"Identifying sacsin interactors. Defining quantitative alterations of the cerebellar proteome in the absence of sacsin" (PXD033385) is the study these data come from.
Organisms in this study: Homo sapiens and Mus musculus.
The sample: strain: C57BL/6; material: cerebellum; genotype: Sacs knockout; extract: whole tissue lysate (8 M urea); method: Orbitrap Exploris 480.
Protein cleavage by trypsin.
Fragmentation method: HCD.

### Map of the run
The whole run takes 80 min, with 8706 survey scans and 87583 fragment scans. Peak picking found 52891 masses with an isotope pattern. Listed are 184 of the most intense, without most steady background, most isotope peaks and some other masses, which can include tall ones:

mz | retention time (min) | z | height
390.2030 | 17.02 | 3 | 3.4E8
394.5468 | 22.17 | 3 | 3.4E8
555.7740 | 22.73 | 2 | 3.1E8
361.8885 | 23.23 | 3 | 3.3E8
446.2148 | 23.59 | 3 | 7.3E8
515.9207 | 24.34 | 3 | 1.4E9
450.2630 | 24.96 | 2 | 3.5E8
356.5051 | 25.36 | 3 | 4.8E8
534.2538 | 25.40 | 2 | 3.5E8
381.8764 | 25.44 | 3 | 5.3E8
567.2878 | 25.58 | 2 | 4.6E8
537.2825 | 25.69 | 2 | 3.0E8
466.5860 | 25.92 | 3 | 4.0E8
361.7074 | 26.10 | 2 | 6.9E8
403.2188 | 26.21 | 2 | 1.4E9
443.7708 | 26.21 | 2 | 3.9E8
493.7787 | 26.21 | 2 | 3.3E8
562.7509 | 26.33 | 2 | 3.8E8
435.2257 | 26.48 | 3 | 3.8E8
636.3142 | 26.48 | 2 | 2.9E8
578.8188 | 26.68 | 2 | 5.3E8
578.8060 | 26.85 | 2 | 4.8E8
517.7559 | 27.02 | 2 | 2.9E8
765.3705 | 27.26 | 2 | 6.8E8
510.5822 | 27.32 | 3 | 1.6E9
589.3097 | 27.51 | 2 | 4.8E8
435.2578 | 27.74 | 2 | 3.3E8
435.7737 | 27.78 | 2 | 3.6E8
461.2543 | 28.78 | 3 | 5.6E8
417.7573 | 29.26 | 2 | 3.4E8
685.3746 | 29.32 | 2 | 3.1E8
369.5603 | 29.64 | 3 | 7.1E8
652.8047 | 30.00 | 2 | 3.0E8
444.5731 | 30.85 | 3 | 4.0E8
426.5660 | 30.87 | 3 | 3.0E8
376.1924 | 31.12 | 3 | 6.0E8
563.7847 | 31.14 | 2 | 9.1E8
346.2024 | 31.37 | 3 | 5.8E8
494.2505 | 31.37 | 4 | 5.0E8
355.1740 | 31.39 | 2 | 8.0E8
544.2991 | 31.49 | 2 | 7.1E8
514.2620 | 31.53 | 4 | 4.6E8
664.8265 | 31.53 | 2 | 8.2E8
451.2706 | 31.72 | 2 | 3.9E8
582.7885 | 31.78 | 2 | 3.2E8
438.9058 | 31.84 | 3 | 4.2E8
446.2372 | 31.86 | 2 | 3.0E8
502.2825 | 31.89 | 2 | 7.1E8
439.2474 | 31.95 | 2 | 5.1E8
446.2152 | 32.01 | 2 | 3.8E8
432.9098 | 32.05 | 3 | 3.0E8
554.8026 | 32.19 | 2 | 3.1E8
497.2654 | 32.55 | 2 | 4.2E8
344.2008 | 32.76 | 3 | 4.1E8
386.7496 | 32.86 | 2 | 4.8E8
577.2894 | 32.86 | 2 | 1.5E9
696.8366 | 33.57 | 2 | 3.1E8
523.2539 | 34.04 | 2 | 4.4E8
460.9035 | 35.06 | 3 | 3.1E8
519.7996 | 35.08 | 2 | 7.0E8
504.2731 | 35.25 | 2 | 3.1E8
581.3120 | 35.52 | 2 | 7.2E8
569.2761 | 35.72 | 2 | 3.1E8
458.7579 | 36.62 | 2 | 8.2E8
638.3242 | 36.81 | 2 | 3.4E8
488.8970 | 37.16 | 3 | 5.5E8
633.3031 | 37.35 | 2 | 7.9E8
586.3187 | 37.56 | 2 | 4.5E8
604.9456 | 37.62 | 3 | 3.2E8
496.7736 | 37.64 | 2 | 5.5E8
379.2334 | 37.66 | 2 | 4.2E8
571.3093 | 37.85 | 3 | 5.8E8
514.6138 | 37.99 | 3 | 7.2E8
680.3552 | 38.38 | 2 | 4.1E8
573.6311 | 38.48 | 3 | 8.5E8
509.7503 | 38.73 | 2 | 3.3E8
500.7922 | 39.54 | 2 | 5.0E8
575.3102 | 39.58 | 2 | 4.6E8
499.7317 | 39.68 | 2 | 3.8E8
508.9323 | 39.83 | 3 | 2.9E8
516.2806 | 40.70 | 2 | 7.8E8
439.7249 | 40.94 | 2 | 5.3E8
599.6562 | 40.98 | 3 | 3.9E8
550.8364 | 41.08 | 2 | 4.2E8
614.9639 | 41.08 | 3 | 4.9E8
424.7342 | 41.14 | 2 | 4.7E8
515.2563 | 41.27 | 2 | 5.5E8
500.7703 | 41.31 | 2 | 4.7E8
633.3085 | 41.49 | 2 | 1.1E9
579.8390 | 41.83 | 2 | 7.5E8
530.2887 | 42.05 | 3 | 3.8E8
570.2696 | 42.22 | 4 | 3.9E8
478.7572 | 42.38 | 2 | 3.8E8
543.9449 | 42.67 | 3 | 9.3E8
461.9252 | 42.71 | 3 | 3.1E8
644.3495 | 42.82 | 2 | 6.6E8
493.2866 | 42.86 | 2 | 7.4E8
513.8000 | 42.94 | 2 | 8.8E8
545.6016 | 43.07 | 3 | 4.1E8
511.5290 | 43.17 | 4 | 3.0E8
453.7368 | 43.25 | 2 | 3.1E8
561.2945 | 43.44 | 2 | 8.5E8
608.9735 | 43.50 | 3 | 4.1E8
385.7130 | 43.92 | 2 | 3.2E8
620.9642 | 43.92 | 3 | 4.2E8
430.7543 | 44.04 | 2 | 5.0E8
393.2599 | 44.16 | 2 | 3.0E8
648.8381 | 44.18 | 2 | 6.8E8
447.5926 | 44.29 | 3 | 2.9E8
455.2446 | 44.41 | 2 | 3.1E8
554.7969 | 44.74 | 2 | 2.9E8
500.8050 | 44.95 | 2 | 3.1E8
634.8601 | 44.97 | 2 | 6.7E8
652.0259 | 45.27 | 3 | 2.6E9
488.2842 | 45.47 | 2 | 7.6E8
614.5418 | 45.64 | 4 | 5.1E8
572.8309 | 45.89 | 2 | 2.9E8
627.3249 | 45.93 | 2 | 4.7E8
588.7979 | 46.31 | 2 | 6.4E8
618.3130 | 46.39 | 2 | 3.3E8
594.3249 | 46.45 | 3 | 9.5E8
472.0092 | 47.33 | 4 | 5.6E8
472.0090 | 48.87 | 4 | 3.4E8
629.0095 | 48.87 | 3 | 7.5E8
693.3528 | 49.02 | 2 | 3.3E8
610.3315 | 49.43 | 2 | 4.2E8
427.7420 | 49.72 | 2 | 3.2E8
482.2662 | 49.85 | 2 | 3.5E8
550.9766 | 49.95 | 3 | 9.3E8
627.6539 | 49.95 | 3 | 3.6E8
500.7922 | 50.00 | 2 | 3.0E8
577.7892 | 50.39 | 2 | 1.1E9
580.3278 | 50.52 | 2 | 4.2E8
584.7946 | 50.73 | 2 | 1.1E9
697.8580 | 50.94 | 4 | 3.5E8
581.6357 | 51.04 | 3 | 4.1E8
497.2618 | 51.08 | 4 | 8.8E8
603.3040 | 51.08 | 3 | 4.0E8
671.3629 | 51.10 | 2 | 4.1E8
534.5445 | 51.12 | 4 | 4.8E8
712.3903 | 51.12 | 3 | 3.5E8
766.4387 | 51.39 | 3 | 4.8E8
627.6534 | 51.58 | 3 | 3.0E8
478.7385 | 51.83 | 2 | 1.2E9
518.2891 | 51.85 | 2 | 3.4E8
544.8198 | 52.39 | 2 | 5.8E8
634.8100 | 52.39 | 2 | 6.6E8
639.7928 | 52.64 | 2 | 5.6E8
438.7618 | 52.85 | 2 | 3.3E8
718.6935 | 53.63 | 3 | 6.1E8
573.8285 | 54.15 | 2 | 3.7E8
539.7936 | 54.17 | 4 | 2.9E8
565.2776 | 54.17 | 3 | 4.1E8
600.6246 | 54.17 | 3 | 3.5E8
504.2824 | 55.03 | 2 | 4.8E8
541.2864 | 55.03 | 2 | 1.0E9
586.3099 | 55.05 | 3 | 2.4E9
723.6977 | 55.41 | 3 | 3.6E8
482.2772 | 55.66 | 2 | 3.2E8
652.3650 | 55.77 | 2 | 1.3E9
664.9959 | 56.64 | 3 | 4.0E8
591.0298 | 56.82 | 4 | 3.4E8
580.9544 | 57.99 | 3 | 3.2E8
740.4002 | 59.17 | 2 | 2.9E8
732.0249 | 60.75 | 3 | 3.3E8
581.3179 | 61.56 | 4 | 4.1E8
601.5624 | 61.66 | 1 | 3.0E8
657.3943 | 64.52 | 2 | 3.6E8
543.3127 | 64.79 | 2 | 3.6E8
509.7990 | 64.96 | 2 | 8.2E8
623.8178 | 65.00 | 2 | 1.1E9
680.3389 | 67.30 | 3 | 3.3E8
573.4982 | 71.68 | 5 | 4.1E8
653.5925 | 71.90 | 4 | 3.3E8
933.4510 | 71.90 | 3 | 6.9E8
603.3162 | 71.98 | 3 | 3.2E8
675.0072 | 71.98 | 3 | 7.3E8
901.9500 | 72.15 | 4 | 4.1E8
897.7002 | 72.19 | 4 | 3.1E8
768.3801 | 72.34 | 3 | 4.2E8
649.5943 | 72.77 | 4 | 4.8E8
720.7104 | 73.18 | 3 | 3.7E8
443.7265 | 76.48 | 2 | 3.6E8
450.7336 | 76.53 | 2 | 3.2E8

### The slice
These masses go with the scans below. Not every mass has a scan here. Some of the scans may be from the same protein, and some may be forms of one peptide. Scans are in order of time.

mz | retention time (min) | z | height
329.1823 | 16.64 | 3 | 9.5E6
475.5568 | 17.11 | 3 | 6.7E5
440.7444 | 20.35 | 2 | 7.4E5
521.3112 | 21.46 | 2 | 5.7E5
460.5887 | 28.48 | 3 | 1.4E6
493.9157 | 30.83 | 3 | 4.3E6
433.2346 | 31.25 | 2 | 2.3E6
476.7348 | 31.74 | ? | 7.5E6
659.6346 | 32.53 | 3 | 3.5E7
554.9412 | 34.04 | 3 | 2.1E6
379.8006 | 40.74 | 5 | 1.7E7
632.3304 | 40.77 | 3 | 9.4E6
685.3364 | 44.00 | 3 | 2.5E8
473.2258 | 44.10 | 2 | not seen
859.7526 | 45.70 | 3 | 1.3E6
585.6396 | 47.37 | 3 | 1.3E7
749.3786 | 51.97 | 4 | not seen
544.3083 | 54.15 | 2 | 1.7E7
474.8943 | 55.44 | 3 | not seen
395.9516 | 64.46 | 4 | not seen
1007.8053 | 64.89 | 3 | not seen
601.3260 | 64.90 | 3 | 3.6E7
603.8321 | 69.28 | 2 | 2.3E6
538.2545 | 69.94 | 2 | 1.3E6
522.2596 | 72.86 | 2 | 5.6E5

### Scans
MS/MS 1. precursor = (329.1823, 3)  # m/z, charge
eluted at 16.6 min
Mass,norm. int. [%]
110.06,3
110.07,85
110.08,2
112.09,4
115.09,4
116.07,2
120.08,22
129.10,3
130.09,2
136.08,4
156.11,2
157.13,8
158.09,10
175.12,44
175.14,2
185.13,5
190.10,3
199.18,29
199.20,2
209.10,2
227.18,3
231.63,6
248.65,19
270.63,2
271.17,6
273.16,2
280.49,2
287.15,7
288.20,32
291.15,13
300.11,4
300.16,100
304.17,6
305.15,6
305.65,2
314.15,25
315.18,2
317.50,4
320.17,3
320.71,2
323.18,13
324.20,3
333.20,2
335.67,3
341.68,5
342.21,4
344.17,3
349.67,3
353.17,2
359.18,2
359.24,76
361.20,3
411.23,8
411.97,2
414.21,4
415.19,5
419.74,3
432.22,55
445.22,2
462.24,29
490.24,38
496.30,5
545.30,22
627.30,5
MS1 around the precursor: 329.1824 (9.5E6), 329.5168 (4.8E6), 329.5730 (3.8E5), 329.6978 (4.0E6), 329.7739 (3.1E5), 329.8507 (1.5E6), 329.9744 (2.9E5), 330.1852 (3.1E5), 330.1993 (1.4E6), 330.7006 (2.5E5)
Hits:
* FRGEHALR (0.99)
From: NADH dehydrogenase [ubiquinone] iron-sulfur protein 8, mitochondrial (Ndufs8, Q8K3J1)
Peaks accounted for: 110.07: immonium H, 112.09: immonium R-NH3, 120.08: immonium F, 157.13: AL-CO internal, 158.09: y(1)-NH3, 175.12: y(1), 185.13: AL internal, 209.10: HA internal, 248.65: y(4)(2+), 271.17: y(2)-NH3, 287.15: b(2)-NH3, 288.20: y(2), 304.17: y(5)-H2O(2+), 305.15: b(5)-H2O(2+), 314.15: b(5)(2+), 323.18: p-H2O(3+), 333.20: a(3), 341.68: y(6)(2+), 342.21: y(3)-NH3, 344.17: b(3)-NH3, 349.67: b(6)(2+), 359.24: y(3), 361.20: b(3), 419.74: y(7)(2+), 462.24: a(4), 490.24: b(4), 496.30: y(4), 627.30: b(5)

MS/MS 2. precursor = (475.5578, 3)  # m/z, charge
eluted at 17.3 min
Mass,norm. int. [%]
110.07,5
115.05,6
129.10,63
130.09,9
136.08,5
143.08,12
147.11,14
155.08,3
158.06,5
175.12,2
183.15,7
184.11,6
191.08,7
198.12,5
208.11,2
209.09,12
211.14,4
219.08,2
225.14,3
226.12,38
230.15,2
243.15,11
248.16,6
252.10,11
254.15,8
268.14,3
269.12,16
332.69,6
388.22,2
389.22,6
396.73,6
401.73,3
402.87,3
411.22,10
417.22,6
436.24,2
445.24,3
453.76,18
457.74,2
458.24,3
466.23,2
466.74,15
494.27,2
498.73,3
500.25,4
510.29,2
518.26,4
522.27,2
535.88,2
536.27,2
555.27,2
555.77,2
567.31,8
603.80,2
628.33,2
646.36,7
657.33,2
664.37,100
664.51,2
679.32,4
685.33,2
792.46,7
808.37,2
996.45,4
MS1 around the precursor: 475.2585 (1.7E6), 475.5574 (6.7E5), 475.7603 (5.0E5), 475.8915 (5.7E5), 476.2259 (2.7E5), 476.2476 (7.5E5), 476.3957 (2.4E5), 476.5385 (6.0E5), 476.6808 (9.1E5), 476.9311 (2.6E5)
Hits:
* SMPLSTEGGGSHHK (0.90)
From: Heterogeneous nuclear ribonucleoprotein L-like (Hnrnpll, Q921F4)
Peaks accounted for: 110.07: immonium H, 129.10: y(1)-H2O, 130.09: y(1)-NH3, 147.11: y(1), 191.08: a(2), 219.08: b(2), 402.87: y(12)(3+), 498.73: y(10)(2+), 555.27: y(11)(2+), 555.77: y(11)(2+)+i, 603.80: y(12)(2+), 679.32: y(7), 808.37: y(8), 996.45: y(10)

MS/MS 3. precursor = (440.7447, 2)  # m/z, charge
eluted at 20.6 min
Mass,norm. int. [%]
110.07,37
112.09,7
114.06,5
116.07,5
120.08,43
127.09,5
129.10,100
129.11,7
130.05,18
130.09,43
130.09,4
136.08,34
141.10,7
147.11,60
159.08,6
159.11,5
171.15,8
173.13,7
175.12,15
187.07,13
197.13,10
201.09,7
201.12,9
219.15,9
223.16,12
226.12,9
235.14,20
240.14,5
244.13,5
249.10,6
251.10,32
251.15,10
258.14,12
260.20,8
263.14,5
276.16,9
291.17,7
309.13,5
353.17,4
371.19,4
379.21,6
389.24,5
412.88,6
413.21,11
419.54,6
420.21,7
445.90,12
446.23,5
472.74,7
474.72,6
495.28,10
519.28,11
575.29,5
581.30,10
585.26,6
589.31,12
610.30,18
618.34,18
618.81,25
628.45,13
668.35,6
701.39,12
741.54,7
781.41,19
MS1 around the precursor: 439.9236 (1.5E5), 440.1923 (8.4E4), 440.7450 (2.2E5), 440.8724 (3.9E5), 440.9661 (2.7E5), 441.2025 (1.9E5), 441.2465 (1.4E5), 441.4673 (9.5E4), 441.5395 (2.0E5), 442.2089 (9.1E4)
Hits: unidentified

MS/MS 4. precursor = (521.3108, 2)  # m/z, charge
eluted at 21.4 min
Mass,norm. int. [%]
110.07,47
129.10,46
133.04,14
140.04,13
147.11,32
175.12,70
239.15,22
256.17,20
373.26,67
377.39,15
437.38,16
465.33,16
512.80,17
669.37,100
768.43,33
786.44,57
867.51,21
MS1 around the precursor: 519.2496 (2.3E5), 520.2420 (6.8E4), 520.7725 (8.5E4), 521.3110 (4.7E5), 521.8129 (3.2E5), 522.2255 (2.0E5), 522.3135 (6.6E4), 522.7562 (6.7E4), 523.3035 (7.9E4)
Hits:
* VRAGAVDVVR (0.80)
From: Membrane-associated phosphatidylinositol transfer protein 1 (Pitpnm1, O35954) (or a close relative), if the peptide is right
Peaks accounted for: 175.12: y(1), 239.15: b(2)-NH3, 256.17: b(2), 373.26: y(3), 512.80: p-NH3(2+), 669.37: b(7), 768.43: b(8), 786.44: y(8), 867.51: b(9)

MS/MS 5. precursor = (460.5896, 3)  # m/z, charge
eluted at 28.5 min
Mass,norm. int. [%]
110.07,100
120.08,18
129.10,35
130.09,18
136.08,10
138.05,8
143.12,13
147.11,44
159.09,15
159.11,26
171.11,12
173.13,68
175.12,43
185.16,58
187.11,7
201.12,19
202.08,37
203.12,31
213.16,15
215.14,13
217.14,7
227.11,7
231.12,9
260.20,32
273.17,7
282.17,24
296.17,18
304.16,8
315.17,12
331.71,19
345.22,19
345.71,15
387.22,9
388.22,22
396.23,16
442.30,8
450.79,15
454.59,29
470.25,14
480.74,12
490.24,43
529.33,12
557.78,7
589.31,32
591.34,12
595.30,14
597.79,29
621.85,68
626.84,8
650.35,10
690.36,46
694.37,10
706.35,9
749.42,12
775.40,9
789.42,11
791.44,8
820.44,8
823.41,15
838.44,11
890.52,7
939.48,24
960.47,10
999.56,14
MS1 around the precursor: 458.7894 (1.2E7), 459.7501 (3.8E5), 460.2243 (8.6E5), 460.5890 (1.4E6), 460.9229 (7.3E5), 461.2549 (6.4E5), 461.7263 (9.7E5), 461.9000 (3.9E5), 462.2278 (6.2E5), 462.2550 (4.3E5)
Hits:
* HSRPIVTVWER (0.99)
From: Regulation of nuclear pre-mRNA domain-containing protein 1A (Rprd1a, Q8VDS4)
Peaks accounted for: 110.07: immonium H, 159.09: immonium W, 175.12: y(1), 231.12: b(4)-NH3(2+), 296.17: b(5)(2+), 304.16: y(2), 345.71: b(6)(2+), 387.22: b(7)-H2O(2+), 396.23: b(7)(2+), 454.59: p-H2O(3+), 490.24: y(3), 589.31: y(4), 591.34: b(5), 621.85: y(10)(2+), 690.36: y(5), 789.42: y(6), 890.52: b(8), 999.56: y(8)

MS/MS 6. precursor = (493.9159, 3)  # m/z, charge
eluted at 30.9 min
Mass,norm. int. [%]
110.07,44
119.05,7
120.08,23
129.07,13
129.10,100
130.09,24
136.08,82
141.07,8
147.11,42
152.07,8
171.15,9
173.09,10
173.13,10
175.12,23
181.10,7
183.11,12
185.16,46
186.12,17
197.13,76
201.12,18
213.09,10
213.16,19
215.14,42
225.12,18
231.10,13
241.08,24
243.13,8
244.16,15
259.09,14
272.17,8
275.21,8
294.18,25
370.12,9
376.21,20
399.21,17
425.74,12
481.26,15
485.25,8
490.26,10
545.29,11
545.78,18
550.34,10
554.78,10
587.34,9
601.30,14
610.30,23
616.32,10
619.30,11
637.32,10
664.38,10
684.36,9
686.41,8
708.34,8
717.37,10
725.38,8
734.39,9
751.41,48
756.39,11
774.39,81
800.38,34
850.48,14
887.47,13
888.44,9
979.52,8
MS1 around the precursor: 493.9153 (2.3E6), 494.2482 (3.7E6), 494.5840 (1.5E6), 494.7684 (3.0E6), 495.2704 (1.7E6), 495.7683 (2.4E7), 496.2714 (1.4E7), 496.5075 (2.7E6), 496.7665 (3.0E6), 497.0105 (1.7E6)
Hits:
* ELEEEVSNFQKK (0.99)
From: Septin-11 (Septin11, Q8C1B7)
Peaks accounted for: 120.08: immonium F, 129.10: y(1)-H2O, 130.09: y(1)-NH3, 147.11: y(1), 215.14: a(2), 225.12: b(2)-H2O, 243.13: b(2), 275.21: y(2), 376.21: y(6)(2+), 425.74: y(7)(2+), 481.26: y(8)-H2O(2+), 490.26: y(8)(2+), 545.78: y(9)-H2O(2+), 550.34: y(4), 554.78: y(9)(2+), 610.30: y(10)-H2O(2+), 619.30: y(10)(2+), 664.38: y(5), 734.39: y(6)-NH3, 751.41: y(6), 850.48: y(7), 979.52: y(8)

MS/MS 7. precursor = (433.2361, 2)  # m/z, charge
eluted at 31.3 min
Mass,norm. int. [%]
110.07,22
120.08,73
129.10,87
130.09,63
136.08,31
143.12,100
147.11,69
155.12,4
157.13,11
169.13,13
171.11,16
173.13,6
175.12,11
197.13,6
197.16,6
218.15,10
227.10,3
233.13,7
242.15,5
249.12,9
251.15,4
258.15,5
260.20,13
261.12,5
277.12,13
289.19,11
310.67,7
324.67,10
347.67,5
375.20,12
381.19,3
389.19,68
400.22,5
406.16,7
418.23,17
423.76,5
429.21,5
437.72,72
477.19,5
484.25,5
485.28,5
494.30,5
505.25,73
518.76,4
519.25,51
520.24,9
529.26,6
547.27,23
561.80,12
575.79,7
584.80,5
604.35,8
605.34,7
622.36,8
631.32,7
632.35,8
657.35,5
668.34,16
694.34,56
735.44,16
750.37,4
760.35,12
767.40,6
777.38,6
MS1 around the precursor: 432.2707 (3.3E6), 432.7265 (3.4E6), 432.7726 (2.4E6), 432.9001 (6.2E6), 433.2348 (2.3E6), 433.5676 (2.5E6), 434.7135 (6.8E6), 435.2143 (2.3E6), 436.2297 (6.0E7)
Hits:
* EELFSLK (0.50)
From: Molybdenum cofactor sulfurase (MOCOS, Q96EN8, Homo sapiens), if the peptide is right
Peaks accounted for: 120.08: immonium F, 129.10: y(1)-H2O, 130.09: y(1)-NH3, 147.11: y(1), 260.20: y(2), 494.30: y(4), 519.25: b(4)

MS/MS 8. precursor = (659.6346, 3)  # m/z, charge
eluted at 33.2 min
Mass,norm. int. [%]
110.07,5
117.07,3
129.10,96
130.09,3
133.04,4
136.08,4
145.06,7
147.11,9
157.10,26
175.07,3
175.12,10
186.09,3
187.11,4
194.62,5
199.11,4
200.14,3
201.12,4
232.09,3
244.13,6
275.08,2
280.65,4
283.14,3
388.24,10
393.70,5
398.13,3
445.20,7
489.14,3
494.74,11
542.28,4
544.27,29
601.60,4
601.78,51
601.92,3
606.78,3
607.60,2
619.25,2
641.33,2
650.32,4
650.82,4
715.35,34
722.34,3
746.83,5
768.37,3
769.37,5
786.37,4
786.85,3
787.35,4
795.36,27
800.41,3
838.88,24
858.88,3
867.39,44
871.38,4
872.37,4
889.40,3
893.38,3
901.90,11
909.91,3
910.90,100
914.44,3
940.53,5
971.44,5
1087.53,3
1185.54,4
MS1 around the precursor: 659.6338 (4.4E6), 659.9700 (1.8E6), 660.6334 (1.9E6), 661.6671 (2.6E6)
Hits: none found

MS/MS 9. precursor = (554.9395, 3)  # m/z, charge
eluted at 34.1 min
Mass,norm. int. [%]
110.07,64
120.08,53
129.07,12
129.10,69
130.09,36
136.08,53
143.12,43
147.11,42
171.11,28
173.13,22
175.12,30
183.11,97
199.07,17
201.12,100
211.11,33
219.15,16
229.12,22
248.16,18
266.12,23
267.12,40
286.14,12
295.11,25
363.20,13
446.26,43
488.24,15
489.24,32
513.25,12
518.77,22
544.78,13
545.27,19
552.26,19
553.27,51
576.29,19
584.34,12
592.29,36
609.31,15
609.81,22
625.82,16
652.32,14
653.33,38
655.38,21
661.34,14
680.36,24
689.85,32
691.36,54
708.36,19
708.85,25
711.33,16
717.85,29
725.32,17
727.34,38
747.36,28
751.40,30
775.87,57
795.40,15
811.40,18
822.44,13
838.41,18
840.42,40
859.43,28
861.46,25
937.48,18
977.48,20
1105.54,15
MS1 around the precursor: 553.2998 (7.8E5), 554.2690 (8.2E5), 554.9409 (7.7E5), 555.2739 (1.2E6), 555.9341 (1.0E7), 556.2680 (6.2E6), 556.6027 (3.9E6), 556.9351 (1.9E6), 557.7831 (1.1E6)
Hits: no confident match

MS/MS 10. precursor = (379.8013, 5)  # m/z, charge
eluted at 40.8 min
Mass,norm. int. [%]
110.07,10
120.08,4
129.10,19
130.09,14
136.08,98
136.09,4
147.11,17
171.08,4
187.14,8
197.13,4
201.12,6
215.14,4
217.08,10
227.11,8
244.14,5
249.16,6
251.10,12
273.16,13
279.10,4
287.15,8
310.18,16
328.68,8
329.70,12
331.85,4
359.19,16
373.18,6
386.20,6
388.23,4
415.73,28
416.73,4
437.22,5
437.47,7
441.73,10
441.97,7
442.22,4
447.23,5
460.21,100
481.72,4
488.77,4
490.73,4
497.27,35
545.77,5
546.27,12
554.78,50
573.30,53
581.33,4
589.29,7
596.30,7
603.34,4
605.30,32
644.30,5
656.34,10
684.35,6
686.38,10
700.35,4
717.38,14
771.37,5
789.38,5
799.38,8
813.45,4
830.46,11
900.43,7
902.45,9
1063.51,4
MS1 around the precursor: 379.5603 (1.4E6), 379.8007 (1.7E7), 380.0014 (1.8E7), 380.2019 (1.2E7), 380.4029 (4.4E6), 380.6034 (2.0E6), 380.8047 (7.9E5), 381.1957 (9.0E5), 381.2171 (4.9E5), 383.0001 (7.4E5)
Hits:
* LSRTDLTDYLNRHYK (0.99)
From: Cytochrome b-c1 complex subunit 1, mitochondrial (Uqcrc1, Q9CZ13)
Peaks accounted for: 110.07: immonium H, 129.10: y(1)-H2O, 130.09: y(1)-NH3, 136.08: immonium Y, 147.11: y(1), 187.14: LT-CO internal, 197.13: LT-H2O internal, 201.12: b(2), 215.14: LT internal, 217.08: TD internal, 244.14: SR internal, 251.10: DY-CO internal, 279.10: DY internal, 287.15: b(5)(2+), 310.18: y(2), 331.85: y(7)(3+), 359.19: y(5)(2+), 373.18: RTD internal, 415.73: y(6)(2+), 447.23: y(3), 460.21: SRTD internal, 497.27: y(7)(2+), 545.77: y(8)-H2O(2+), 546.27: y(8)-NH3(2+), 554.78: y(8)(2+), 573.30: b(5), 596.30: y(9)-H2O(2+), 603.34: y(4), 605.30: y(9)(2+), 686.38: b(6), 700.35: y(5)-NH3, 717.38: y(5), 830.46: y(6), 902.45: b(8)

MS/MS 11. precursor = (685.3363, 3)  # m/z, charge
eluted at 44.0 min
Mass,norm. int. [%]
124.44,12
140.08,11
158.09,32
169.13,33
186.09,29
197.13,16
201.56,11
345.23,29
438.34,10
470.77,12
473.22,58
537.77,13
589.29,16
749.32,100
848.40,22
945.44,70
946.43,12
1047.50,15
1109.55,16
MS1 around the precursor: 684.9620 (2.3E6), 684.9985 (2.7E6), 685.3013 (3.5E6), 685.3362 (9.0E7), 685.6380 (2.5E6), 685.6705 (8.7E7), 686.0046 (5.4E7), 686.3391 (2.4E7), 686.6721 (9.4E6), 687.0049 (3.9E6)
Hits:
* NALVSHLDGTTPVC(+57.02)EDIGR (0.90)
From: Cytochrome b-c1 complex subunit 1, mitochondrial (Uqcrc1, Q9CZ13)
Peaks accounted for: 158.09: a(2), 169.13: PV-CO internal, 186.09: b(2), 197.13: PV internal, 345.23: y(3), 473.22: y(8)(2+), 589.29: y(5), 749.32: y(6), 848.40: y(7), 945.44: y(8), 1109.55: b(11)

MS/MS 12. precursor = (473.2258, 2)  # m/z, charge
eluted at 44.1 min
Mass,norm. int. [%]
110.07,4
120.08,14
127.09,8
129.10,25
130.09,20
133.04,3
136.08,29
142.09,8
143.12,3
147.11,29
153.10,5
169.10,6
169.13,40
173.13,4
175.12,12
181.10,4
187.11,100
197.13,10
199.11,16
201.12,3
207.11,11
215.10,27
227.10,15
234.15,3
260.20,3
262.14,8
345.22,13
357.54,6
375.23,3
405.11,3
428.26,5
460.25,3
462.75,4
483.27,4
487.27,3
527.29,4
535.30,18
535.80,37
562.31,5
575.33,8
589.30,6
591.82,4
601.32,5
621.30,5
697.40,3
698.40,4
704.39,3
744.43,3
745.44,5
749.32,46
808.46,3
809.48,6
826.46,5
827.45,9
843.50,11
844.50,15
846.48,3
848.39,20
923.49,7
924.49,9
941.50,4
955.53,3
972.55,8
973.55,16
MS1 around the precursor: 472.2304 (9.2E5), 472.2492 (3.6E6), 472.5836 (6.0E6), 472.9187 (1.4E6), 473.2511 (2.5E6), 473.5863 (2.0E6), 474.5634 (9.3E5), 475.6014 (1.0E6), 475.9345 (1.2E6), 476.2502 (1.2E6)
Relative to scan 11, this peptide measures about 1108.55 Da lighter. Shared peaks include scan 11's y(3), y(5), y(6) and y(7).
Hits:
* PVC(+57.02)EDIGR (0.99)
From: Cytochrome b-c1 complex subunit 1, mitochondrial (Uqcrc1, Q9CZ13)
Peaks accounted for: 133.04: immonium C(cam), 169.13: a(2), 175.12: y(1), 197.13: b(2), 345.22: y(3), 405.11: C(+57.02)ED internal, 460.25: y(4), 589.30: y(5), 749.32: y(6), 848.39: y(7)

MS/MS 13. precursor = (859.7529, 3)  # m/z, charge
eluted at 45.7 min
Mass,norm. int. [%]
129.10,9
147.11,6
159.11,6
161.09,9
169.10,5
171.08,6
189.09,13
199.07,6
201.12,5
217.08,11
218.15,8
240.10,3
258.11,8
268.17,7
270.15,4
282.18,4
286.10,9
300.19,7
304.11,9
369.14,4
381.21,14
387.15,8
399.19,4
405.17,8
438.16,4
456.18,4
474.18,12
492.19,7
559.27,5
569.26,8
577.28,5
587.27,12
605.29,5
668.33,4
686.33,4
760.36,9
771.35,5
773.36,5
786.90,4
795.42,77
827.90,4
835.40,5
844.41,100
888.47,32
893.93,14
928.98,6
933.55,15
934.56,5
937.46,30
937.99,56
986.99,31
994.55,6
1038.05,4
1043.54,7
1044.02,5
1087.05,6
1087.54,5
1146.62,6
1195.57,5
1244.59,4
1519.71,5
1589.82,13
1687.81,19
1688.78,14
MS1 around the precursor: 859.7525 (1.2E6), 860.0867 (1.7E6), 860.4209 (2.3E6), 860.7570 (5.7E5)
Hits:
* TSSESIVSVPASSTSGS(+79.97)PSRVIYAK (0.80)
* TSSESIVSVPASSTS(+79.97)GSPSRVIYAK (0.10)
From: Actin-binding LIM protein 2 (Ablim2, Q8BL65)
Peaks accounted for under the best match: 129.10: y(1)-H2O, 147.11: y(1), 161.09: a(2), 169.10: PA internal, 171.08: b(2)-H2O, 189.09: b(2), 199.07: SE-H2O internal, 201.12: y(2)-NH3, 217.08: SE internal, 218.15: y(2), 258.11: b(3)-H2O, 268.17: VPA internal, 282.18: SIV-H2O internal, 286.10: SSE-H2O internal, 300.19: SIV internal, 304.11: SSE internal, 381.21: y(3), 387.15: b(4)-H2O, 405.17: b(4), 474.18: b(5)-H2O, 492.19: b(5), 587.27: b(6)-H2O, 686.33: b(7)-H2O, 760.36: y(14)(2+), 773.36: b(8)-H2O, 795.42: y(16)-H3PO4(2+), 835.40: y(16)-H2O(2+), 844.41: y(16)(2+), 888.47: y(18)-H3PO4(2+), 893.93: y(17)(2+), 933.55: y(8), 937.46: y(18)(2+), 986.99: y(19)(2+), 994.55: y(20)-H3PO4(2+), 1038.05: y(21)-H3PO4(2+), 1043.54: y(20)(2+), 1087.05: y(21)(2+), 1146.62: y(11)-H3PO4, 1519.71: y(14), 1589.82: y(16)-H3PO4, 1687.81: y(16)

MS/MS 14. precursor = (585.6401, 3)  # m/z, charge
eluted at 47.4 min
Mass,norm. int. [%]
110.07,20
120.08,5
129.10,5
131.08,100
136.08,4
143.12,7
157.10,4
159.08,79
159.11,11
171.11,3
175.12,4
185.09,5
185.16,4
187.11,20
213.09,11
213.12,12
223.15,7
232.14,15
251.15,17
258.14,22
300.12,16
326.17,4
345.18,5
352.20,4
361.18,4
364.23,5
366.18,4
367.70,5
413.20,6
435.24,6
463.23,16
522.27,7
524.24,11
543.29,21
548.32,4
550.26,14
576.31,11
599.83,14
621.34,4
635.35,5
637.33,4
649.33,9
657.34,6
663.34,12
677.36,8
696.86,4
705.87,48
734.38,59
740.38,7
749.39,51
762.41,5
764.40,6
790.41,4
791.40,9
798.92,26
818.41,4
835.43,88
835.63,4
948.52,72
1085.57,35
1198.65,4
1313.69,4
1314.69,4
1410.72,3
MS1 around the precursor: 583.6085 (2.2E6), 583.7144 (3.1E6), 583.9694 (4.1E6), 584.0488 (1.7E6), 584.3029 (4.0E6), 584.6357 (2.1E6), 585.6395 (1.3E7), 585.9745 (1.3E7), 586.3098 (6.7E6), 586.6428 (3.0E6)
Hits:
* SAVSPDLHITPIYEGR (0.99)
From: Plakophilin-4 (Pkp4, Q68FH0)
Peaks accounted for: 110.07: immonium H, 131.08: a(2), 136.08: immonium Y, 143.12: AV-CO internal, 157.10: SP-CO internal, 159.08: b(2), 159.11: VS-CO internal, 171.11: AV internal, 175.12: y(1), 185.09: SP internal, 187.11: VS internal, 213.09: PD internal, 223.15: LH-CO internal, 232.14: y(2), 251.15: LH internal, 258.14: b(3), 300.12: SPD internal, 326.17: PDL internal, 345.18: b(4), 352.20: HIT internal, 361.18: y(3), 364.23: LHI internal, 366.18: DLH internal, 367.70: y(6)(2+), 413.20: SPDL internal, 463.23: PDLH internal, 524.24: y(4), 543.29: y(9)(2+), 576.31: PDLHI internal, 599.83: y(10)(2+), 637.33: y(5), 657.34: y(11)(2+), 677.36: PDLHIT internal, 696.86: y(12)-H2O(2+), 705.87: y(12)(2+), 734.38: y(6), 740.38: y(13)-H2O(2+), 749.39: y(13)(2+), 790.41: y(14)-NH3(2+), 798.92: y(14)(2+), 818.41: y(7)-NH3, 835.43: y(7), 948.52: y(8), 1085.57: y(9), 1198.65: y(10), 1313.69: y(11), 1314.69: y(11)+i

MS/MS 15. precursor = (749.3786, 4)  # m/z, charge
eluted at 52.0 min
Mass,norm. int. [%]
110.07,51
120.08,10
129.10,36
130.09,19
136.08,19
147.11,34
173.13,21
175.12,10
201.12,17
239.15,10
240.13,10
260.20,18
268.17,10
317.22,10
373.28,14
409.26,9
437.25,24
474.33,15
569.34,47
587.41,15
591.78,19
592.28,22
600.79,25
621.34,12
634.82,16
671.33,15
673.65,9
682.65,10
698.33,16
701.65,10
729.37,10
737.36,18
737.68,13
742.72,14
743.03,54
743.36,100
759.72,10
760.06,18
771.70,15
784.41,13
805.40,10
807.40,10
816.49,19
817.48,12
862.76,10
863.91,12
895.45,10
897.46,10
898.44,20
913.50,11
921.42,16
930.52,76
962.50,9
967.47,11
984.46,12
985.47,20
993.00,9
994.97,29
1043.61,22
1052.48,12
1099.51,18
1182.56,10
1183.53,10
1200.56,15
Hits:
* (-17.03)-QAILGDHPSSFRHDGYGSHGPLLPLPSR (0.90)
From: Heterogeneous nuclear ribonucleoprotein L-like (Hnrnpll, Q921F4)
Peaks accounted for: 110.07: immonium H, 120.08: immonium F, 136.08: immonium Y, 175.12: y(1), 268.17: a(3), 569.34: y(5), 682.65: b(19)(3+), 701.65: b(20)(3+), 759.72: y(21)(3+), 760.06: y(21)(3+)+i, 771.70: b(22)(3+), 805.40: y(22)(3+), 862.76: y(24)(3+)

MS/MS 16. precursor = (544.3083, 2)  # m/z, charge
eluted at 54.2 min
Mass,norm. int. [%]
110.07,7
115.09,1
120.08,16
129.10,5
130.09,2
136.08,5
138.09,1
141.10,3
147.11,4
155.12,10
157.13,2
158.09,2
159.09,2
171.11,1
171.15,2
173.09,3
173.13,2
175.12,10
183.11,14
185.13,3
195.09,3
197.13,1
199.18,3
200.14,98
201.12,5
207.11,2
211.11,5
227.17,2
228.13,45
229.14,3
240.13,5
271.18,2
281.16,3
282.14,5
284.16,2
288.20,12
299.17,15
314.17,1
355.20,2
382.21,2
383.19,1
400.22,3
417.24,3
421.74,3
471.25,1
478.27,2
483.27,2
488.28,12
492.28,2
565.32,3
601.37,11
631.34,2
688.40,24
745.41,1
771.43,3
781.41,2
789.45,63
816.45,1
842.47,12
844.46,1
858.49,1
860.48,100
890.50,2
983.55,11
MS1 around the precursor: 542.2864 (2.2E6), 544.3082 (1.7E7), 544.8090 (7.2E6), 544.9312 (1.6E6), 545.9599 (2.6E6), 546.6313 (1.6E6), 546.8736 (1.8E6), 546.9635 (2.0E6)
Hits:
* NLATSLAELR (0.99)
From: Talin-2 (Tln2, Q71LX4)
Peaks accounted for: 157.13: LA-CO internal, 158.09: y(1)-NH3, 173.09: AT internal, 173.13: SL-CO internal, 175.12: y(1), 183.11: SL-H2O internal, 185.13: LA internal, 200.14: a(2), 201.12: SL internal, 211.11: b(2)-NH3, 228.13: b(2), 271.18: a(3), 281.16: b(3)-H2O, 282.14: b(3)-NH3, 288.20: y(2), 299.17: b(3), 314.17: LAE internal, 382.21: b(4)-H2O, 383.19: b(4)-NH3, 400.22: b(4), 417.24: y(3), 421.74: y(8)-H2O(2+), 471.25: y(4)-NH3, 488.28: y(4), 601.37: y(5), 688.40: y(6), 771.43: y(7)-H2O, 789.45: y(7), 842.47: y(8)-H2O, 860.48: y(8)

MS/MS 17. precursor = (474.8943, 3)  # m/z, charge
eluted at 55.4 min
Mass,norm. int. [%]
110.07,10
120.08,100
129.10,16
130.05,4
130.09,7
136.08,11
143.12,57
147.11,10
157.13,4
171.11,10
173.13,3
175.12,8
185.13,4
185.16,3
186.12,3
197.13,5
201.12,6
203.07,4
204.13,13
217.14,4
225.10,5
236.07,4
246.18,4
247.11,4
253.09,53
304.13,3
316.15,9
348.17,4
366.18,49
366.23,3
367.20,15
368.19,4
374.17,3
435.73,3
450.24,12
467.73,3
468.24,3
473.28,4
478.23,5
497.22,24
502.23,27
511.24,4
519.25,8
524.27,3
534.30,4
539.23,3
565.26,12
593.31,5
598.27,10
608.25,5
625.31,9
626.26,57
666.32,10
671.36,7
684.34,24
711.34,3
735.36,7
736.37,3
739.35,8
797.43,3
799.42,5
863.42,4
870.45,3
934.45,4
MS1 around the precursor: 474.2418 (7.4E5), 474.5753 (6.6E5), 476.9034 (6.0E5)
Hits:
* DHIMEIFST(-18.01)YGK (0.80)
* DHIMEIFS(-18.01)TYGK (0.10)
From: RNA-binding protein with serine-rich domain 1 (Rnps1, Q99M28)
Peaks accounted for under the best match: 110.07: immonium H, 120.08: immonium F, 129.10: y(1)-H2O, 130.09: y(1)-NH3, 136.08: immonium Y, 147.11: y(1), 186.12: y(2)-H2O, 204.13: y(2), 225.10: a(2), 247.11: T(-18.01)Y internal, 253.09: b(2), 304.13: T(-18.01)YG internal, 348.17: b(3)-H2O, 366.18: b(3), 367.20: y(3), 374.17: IME internal, 450.24: y(4), 497.22: b(4), 511.24: HIME internal, 519.25: y(5)-H2O, 608.25: b(5)-H2O, 626.26: b(5), 666.32: y(6)-H2O, 684.34: y(6), 739.35: b(6), 797.43: y(7)

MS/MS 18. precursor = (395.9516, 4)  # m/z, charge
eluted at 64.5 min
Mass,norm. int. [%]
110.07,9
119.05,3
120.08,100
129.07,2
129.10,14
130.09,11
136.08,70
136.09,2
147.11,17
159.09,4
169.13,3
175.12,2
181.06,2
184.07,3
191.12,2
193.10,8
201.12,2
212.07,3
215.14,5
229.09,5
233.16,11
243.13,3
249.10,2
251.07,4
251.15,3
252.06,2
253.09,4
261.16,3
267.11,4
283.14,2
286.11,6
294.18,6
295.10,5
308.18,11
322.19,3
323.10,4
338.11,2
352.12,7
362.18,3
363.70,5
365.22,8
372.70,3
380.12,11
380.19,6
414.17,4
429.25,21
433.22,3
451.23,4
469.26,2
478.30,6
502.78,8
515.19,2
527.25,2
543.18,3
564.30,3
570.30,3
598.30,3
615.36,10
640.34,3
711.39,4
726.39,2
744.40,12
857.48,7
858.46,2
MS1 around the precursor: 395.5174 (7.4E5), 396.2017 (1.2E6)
Hits:
* NNGAGYFLEHLAFK (0.99)
From: Cytochrome b-c1 complex subunit 1, mitochondrial (Uqcrc1, Q9CZ13)
Peaks accounted for: 110.07: immonium H, 120.08: immonium F, 129.07: GA internal, 129.10: y(1)-H2O, 130.09: y(1)-NH3, 136.08: immonium Y, 147.11: y(1), 212.07: b(2)-NH3, 215.14: LE-CO internal, 229.09: b(2), 233.16: FL-CO internal, 243.13: LE internal, 249.10: EH-H2O internal, 251.15: HL internal, 261.16: FL internal, 267.11: EH internal, 286.11: b(3), 294.18: y(2), 308.18: y(5)(2+), 322.19: HLA internal, 362.18: LEH-H2O internal, 363.70: y(6)-H2O(2+), 365.22: y(3), 372.70: y(6)(2+), 380.19: LEH internal, 414.17: b(5), 429.25: y(7)(2+), 469.26: HLAF internal, 478.30: y(4), 502.78: y(8)(2+), 615.36: y(5), 726.39: y(6)-H2O, 744.40: y(6), 857.48: y(7)

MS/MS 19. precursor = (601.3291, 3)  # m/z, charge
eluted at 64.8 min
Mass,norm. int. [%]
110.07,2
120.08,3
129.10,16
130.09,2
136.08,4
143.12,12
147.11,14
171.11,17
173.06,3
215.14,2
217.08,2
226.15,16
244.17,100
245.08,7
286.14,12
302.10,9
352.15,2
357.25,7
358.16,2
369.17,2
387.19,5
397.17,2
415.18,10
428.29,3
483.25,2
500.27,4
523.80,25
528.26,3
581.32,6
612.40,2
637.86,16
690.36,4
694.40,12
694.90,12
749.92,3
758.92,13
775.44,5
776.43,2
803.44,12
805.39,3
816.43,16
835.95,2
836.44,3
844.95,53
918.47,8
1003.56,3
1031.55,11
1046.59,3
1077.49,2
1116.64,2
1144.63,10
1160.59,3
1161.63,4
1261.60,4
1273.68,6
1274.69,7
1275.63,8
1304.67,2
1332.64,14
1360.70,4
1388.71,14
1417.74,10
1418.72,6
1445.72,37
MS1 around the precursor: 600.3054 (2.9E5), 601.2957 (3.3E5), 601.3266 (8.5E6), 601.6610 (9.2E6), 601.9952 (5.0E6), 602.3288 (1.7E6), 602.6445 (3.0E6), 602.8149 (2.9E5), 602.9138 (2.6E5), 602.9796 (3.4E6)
Hits:
* LGDEILDYRDLAALPK (0.99)
From: Actin-binding LIM protein 2 (Ablim2, Q8BL65)
Peaks accounted for: 129.10: y(1)-H2O, 130.09: y(1)-NH3, 136.08: immonium Y, 143.12: a(2), 147.11: y(1), 171.11: b(2), 173.06: GD internal, 217.08: DE-CO internal, 226.15: y(2)-H2O, 244.17: y(2), 245.08: DE internal, 286.14: b(3), 302.10: GDE internal, 357.25: y(3), 358.16: DEI internal, 387.19: a(4), 397.17: b(4)-H2O, 415.18: b(4), 428.29: y(4), 500.27: a(5), 523.80: y(9)(2+), 528.26: b(5), 581.32: y(10)(2+), 637.86: y(11)(2+), 694.40: y(12)(2+), 694.90: y(12)(2+)+i, 749.92: y(13)-H2O(2+), 758.92: y(13)(2+), 816.43: y(14)(2+), 835.95: y(15)-H2O(2+), 836.44: y(15)-H2O(2+)+i, 844.95: y(15)(2+), 1046.59: y(9), 1161.63: y(10), 1445.72: b(13)

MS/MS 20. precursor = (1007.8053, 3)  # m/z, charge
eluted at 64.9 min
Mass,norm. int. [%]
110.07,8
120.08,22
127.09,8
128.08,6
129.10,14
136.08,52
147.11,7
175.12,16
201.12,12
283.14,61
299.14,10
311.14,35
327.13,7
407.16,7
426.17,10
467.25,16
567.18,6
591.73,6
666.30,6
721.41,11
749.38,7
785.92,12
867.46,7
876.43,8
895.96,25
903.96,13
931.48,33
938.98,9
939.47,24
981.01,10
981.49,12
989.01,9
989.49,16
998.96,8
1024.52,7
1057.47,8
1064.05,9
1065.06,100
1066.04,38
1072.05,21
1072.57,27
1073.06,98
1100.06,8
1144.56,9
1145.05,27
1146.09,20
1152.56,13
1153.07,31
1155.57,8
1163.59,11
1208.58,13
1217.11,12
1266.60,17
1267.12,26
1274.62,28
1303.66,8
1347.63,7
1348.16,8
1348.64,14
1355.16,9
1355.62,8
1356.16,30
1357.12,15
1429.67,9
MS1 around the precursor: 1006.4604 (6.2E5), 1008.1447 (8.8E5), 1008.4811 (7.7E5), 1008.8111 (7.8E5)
Hits:
* YFYDQC(+57.02)P(+15.99)AVAGYGPIEQLPDYNRIR (0.55)
From: Cytochrome b-c1 complex subunit 1, mitochondrial (Uqcrc1, Q9CZ13), if the peptide is right
Peaks accounted for: 120.08: immonium F, 136.08: immonium Y, 175.12: y(1), 283.14: a(2), 311.14: b(2), 407.16: YDQ internal, 426.17: FYD internal, 467.25: y(7)(2+), 721.41: y(5), 785.92: y(13)(2+), 867.46: y(14)(2+), 895.96: y(15)(2+), 931.48: y(16)(2+), 981.01: y(17)(2+), 1064.05: y(19)-H2O(2+), 1073.06: y(19)(2+), 1144.56: y(20)-NH3(2+), 1153.07: y(20)(2+), 1208.58: y(21)-NH3(2+), 1217.11: y(21)(2+), 1274.62: y(22)(2+), 1303.66: y(10), 1347.63: y(23)-NH3(2+), 1356.16: y(23)(2+), 1429.67: y(24)(2+)

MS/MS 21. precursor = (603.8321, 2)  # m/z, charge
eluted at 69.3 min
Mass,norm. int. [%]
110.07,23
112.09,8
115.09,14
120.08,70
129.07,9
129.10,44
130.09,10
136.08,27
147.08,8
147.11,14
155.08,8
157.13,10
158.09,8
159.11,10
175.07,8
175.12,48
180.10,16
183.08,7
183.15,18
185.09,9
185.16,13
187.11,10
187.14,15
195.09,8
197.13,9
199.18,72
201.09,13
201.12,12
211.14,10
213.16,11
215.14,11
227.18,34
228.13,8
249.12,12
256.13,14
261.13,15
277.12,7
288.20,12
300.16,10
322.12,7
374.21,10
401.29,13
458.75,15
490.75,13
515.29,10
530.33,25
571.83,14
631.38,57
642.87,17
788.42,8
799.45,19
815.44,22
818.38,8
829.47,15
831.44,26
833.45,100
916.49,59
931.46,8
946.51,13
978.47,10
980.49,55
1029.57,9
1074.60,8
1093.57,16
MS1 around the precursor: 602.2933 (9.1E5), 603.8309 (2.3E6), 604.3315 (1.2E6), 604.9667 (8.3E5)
Hits:
* ILM(+15.99)W(+15.99)TELIR (0.90)
From: NADH dehydrogenase [ubiquinone] iron-sulfur protein 8, mitochondrial (Ndufs8, Q8K3J1)
Peaks accounted for: 112.09: immonium R-NH3, 158.09: y(1)-NH3, 175.12: y(1), 199.18: a(2), 227.18: b(2), 288.20: y(2), 374.21: b(3), 401.29: y(3), 458.75: y(7)-CH4SO(2+), 490.75: y(7)(2+), 530.33: y(4), 571.83: p-CH4SO(2+), 631.38: y(5), 815.44: y(6)-H2O, 833.45: y(6), 916.49: y(7)-CH4SO, 980.49: y(7), 1029.57: y(8)-CH4SO, 1093.57: y(8)

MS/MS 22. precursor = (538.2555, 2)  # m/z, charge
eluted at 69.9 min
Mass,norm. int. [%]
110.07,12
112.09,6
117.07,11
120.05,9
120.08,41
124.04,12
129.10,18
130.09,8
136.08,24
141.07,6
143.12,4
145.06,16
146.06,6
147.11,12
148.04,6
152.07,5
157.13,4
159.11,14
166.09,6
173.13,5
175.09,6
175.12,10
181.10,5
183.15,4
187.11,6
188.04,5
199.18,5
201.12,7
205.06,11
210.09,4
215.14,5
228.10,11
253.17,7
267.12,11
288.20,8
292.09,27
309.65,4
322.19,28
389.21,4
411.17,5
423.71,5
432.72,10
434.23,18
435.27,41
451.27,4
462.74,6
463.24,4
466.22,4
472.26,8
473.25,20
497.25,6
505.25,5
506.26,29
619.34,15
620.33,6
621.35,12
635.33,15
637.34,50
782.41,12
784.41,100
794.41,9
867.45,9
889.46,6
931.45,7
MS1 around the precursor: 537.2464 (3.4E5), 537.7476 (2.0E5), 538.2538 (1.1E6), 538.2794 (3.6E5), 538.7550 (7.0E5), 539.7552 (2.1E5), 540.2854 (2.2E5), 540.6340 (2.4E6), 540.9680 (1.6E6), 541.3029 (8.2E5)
Hits:
* SGM(+15.99)FW(+15.99)LRF (0.75)
From: Cytochrome b-c1 complex subunit 1, mitochondrial (Uqcrc1, Q9CZ13), if the peptide is right
Peaks accounted for: 112.09: immonium R-NH3, 117.07: a(2), 120.08: immonium F, 145.06: b(2), 166.09: y(1), 205.06: GM(+15.99) internal, 228.10: b(3)-CH4SO, 292.09: b(3), 322.19: y(2), 434.23: y(6)-CH4SO(2+), 435.27: y(3), 463.24: FW(+15.99)L internal, 466.22: y(6)(2+), 506.26: p-CH4SO(2+), 619.34: y(4)-H2O, 637.34: y(4), 784.41: y(5), 867.45: y(6)-CH4SO, 931.45: y(6)

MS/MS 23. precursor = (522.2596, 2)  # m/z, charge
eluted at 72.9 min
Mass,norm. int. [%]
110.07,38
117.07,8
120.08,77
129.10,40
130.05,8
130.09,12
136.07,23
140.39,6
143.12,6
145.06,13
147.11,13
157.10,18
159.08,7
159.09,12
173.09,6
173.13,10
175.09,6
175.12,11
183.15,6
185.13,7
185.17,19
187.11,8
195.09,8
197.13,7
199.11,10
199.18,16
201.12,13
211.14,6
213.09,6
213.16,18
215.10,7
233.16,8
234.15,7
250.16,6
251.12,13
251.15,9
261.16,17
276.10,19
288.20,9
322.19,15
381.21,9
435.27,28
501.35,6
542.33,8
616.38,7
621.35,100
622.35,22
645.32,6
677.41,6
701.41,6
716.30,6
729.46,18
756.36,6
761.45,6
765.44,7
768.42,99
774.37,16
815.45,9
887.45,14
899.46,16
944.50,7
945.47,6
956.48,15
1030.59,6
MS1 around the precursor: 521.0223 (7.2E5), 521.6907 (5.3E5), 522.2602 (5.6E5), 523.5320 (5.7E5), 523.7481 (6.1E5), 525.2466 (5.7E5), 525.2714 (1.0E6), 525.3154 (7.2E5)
Hits:
* SGMFWLRF (0.99)
From: Cytochrome b-c1 complex subunit 1, mitochondrial (Uqcrc1, Q9CZ13)
Peaks accounted for: 117.07: a(2), 120.08: immonium F, 145.06: b(2), 159.09: immonium W, 276.10: b(3), 322.19: y(2), 435.27: y(3), 621.35: y(4), 768.42: y(5), 899.46: y(6), 956.48: y(7)

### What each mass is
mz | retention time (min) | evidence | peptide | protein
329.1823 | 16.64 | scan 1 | FRGEHALR | Ndufs8
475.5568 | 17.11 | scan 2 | SMPLSTEGGGSHHK | Hnrnpll
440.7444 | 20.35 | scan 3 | unlabelled | -
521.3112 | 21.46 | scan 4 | VRAGAVDVVR (uncertain) | Pitpnm1 (or a close relative), if the peptide is right
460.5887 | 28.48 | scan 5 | HSRPIVTVWER | Rprd1a
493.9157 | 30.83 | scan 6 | ELEEEVSNFQKK | Septin11
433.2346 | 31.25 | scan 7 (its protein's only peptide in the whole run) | EELFSLK (uncertain) | MOCOS, if the peptide is right (rests on one peptide)
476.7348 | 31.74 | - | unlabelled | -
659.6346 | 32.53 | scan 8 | unlabelled | -
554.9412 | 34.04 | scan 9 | unlabelled | -
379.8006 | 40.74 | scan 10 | LSRTDLTDYLNRHYK | Uqcrc1
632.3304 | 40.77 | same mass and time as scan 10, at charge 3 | LSRTDLTDYLNRHYK | Uqcrc1
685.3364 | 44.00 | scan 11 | NALVSHLDGTTPVC(+57.02)EDIGR | Uqcrc1
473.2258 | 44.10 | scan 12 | PVC(+57.02)EDIGR | Uqcrc1
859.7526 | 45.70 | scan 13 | TSSESIVSVPASSTSGS(+79.97)PSRVIYAK (site uncertain) | Ablim2
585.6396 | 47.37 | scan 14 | SAVSPDLHITPIYEGR | Pkp4
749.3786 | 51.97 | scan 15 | (-17.03)-QAILGDHPSSFRHDGYGSHGPLLPLPSR | Hnrnpll
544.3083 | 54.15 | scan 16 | NLATSLAELR | Tln2
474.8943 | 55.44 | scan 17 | DHIMEIFST(-18.01)YGK (site uncertain) | Rnps1
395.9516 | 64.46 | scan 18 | NNGAGYFLEHLAFK | Uqcrc1
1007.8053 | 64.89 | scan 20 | YFYDQC(+57.02)P(+15.99)AVAGYGPIEQLPDYNRIR (uncertain) | Uqcrc1, if the peptide is right
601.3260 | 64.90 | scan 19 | LGDEILDYRDLAALPK | Ablim2
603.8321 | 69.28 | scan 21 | ILM(+15.99)W(+15.99)TELIR | Ndufs8
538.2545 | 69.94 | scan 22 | SGM(+15.99)FW(+15.99)LRF (uncertain) | Uqcrc1, if the peptide is right
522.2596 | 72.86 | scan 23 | SGMFWLRF | Uqcrc1

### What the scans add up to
- Scans 1 and 21: 2 peptides of NADH dehydrogenase [ubiquinone] iron-sulfur protein 8, mitochondrial (Ndufs8, Q8K3J1). These scans cover residues 60-68 and 97-104 of its 212 residues.
- Scans 2 and 15: 2 peptides of Heterogeneous nuclear ribonucleoprotein L-like (Hnrnpll, Q921F4). These scans cover residues 107-120 and 325-352 of its 591 residues.
- Scans 10, 11, 12, 18 and 23: 5 peptides of Cytochrome b-c1 complex subunit 1, mitochondrial (Uqcrc1, Q9CZ13). These scans cover residues 86-99, 211-225, 397-415 and 473-480 of its 480 residues. Scans 20 and 22 may belong here too.
- Scans 13 and 19: 2 peptides of Actin-binding LIM protein 2 (Ablim2, Q8BL65). These scans cover residues 278-318 of its 612 residues.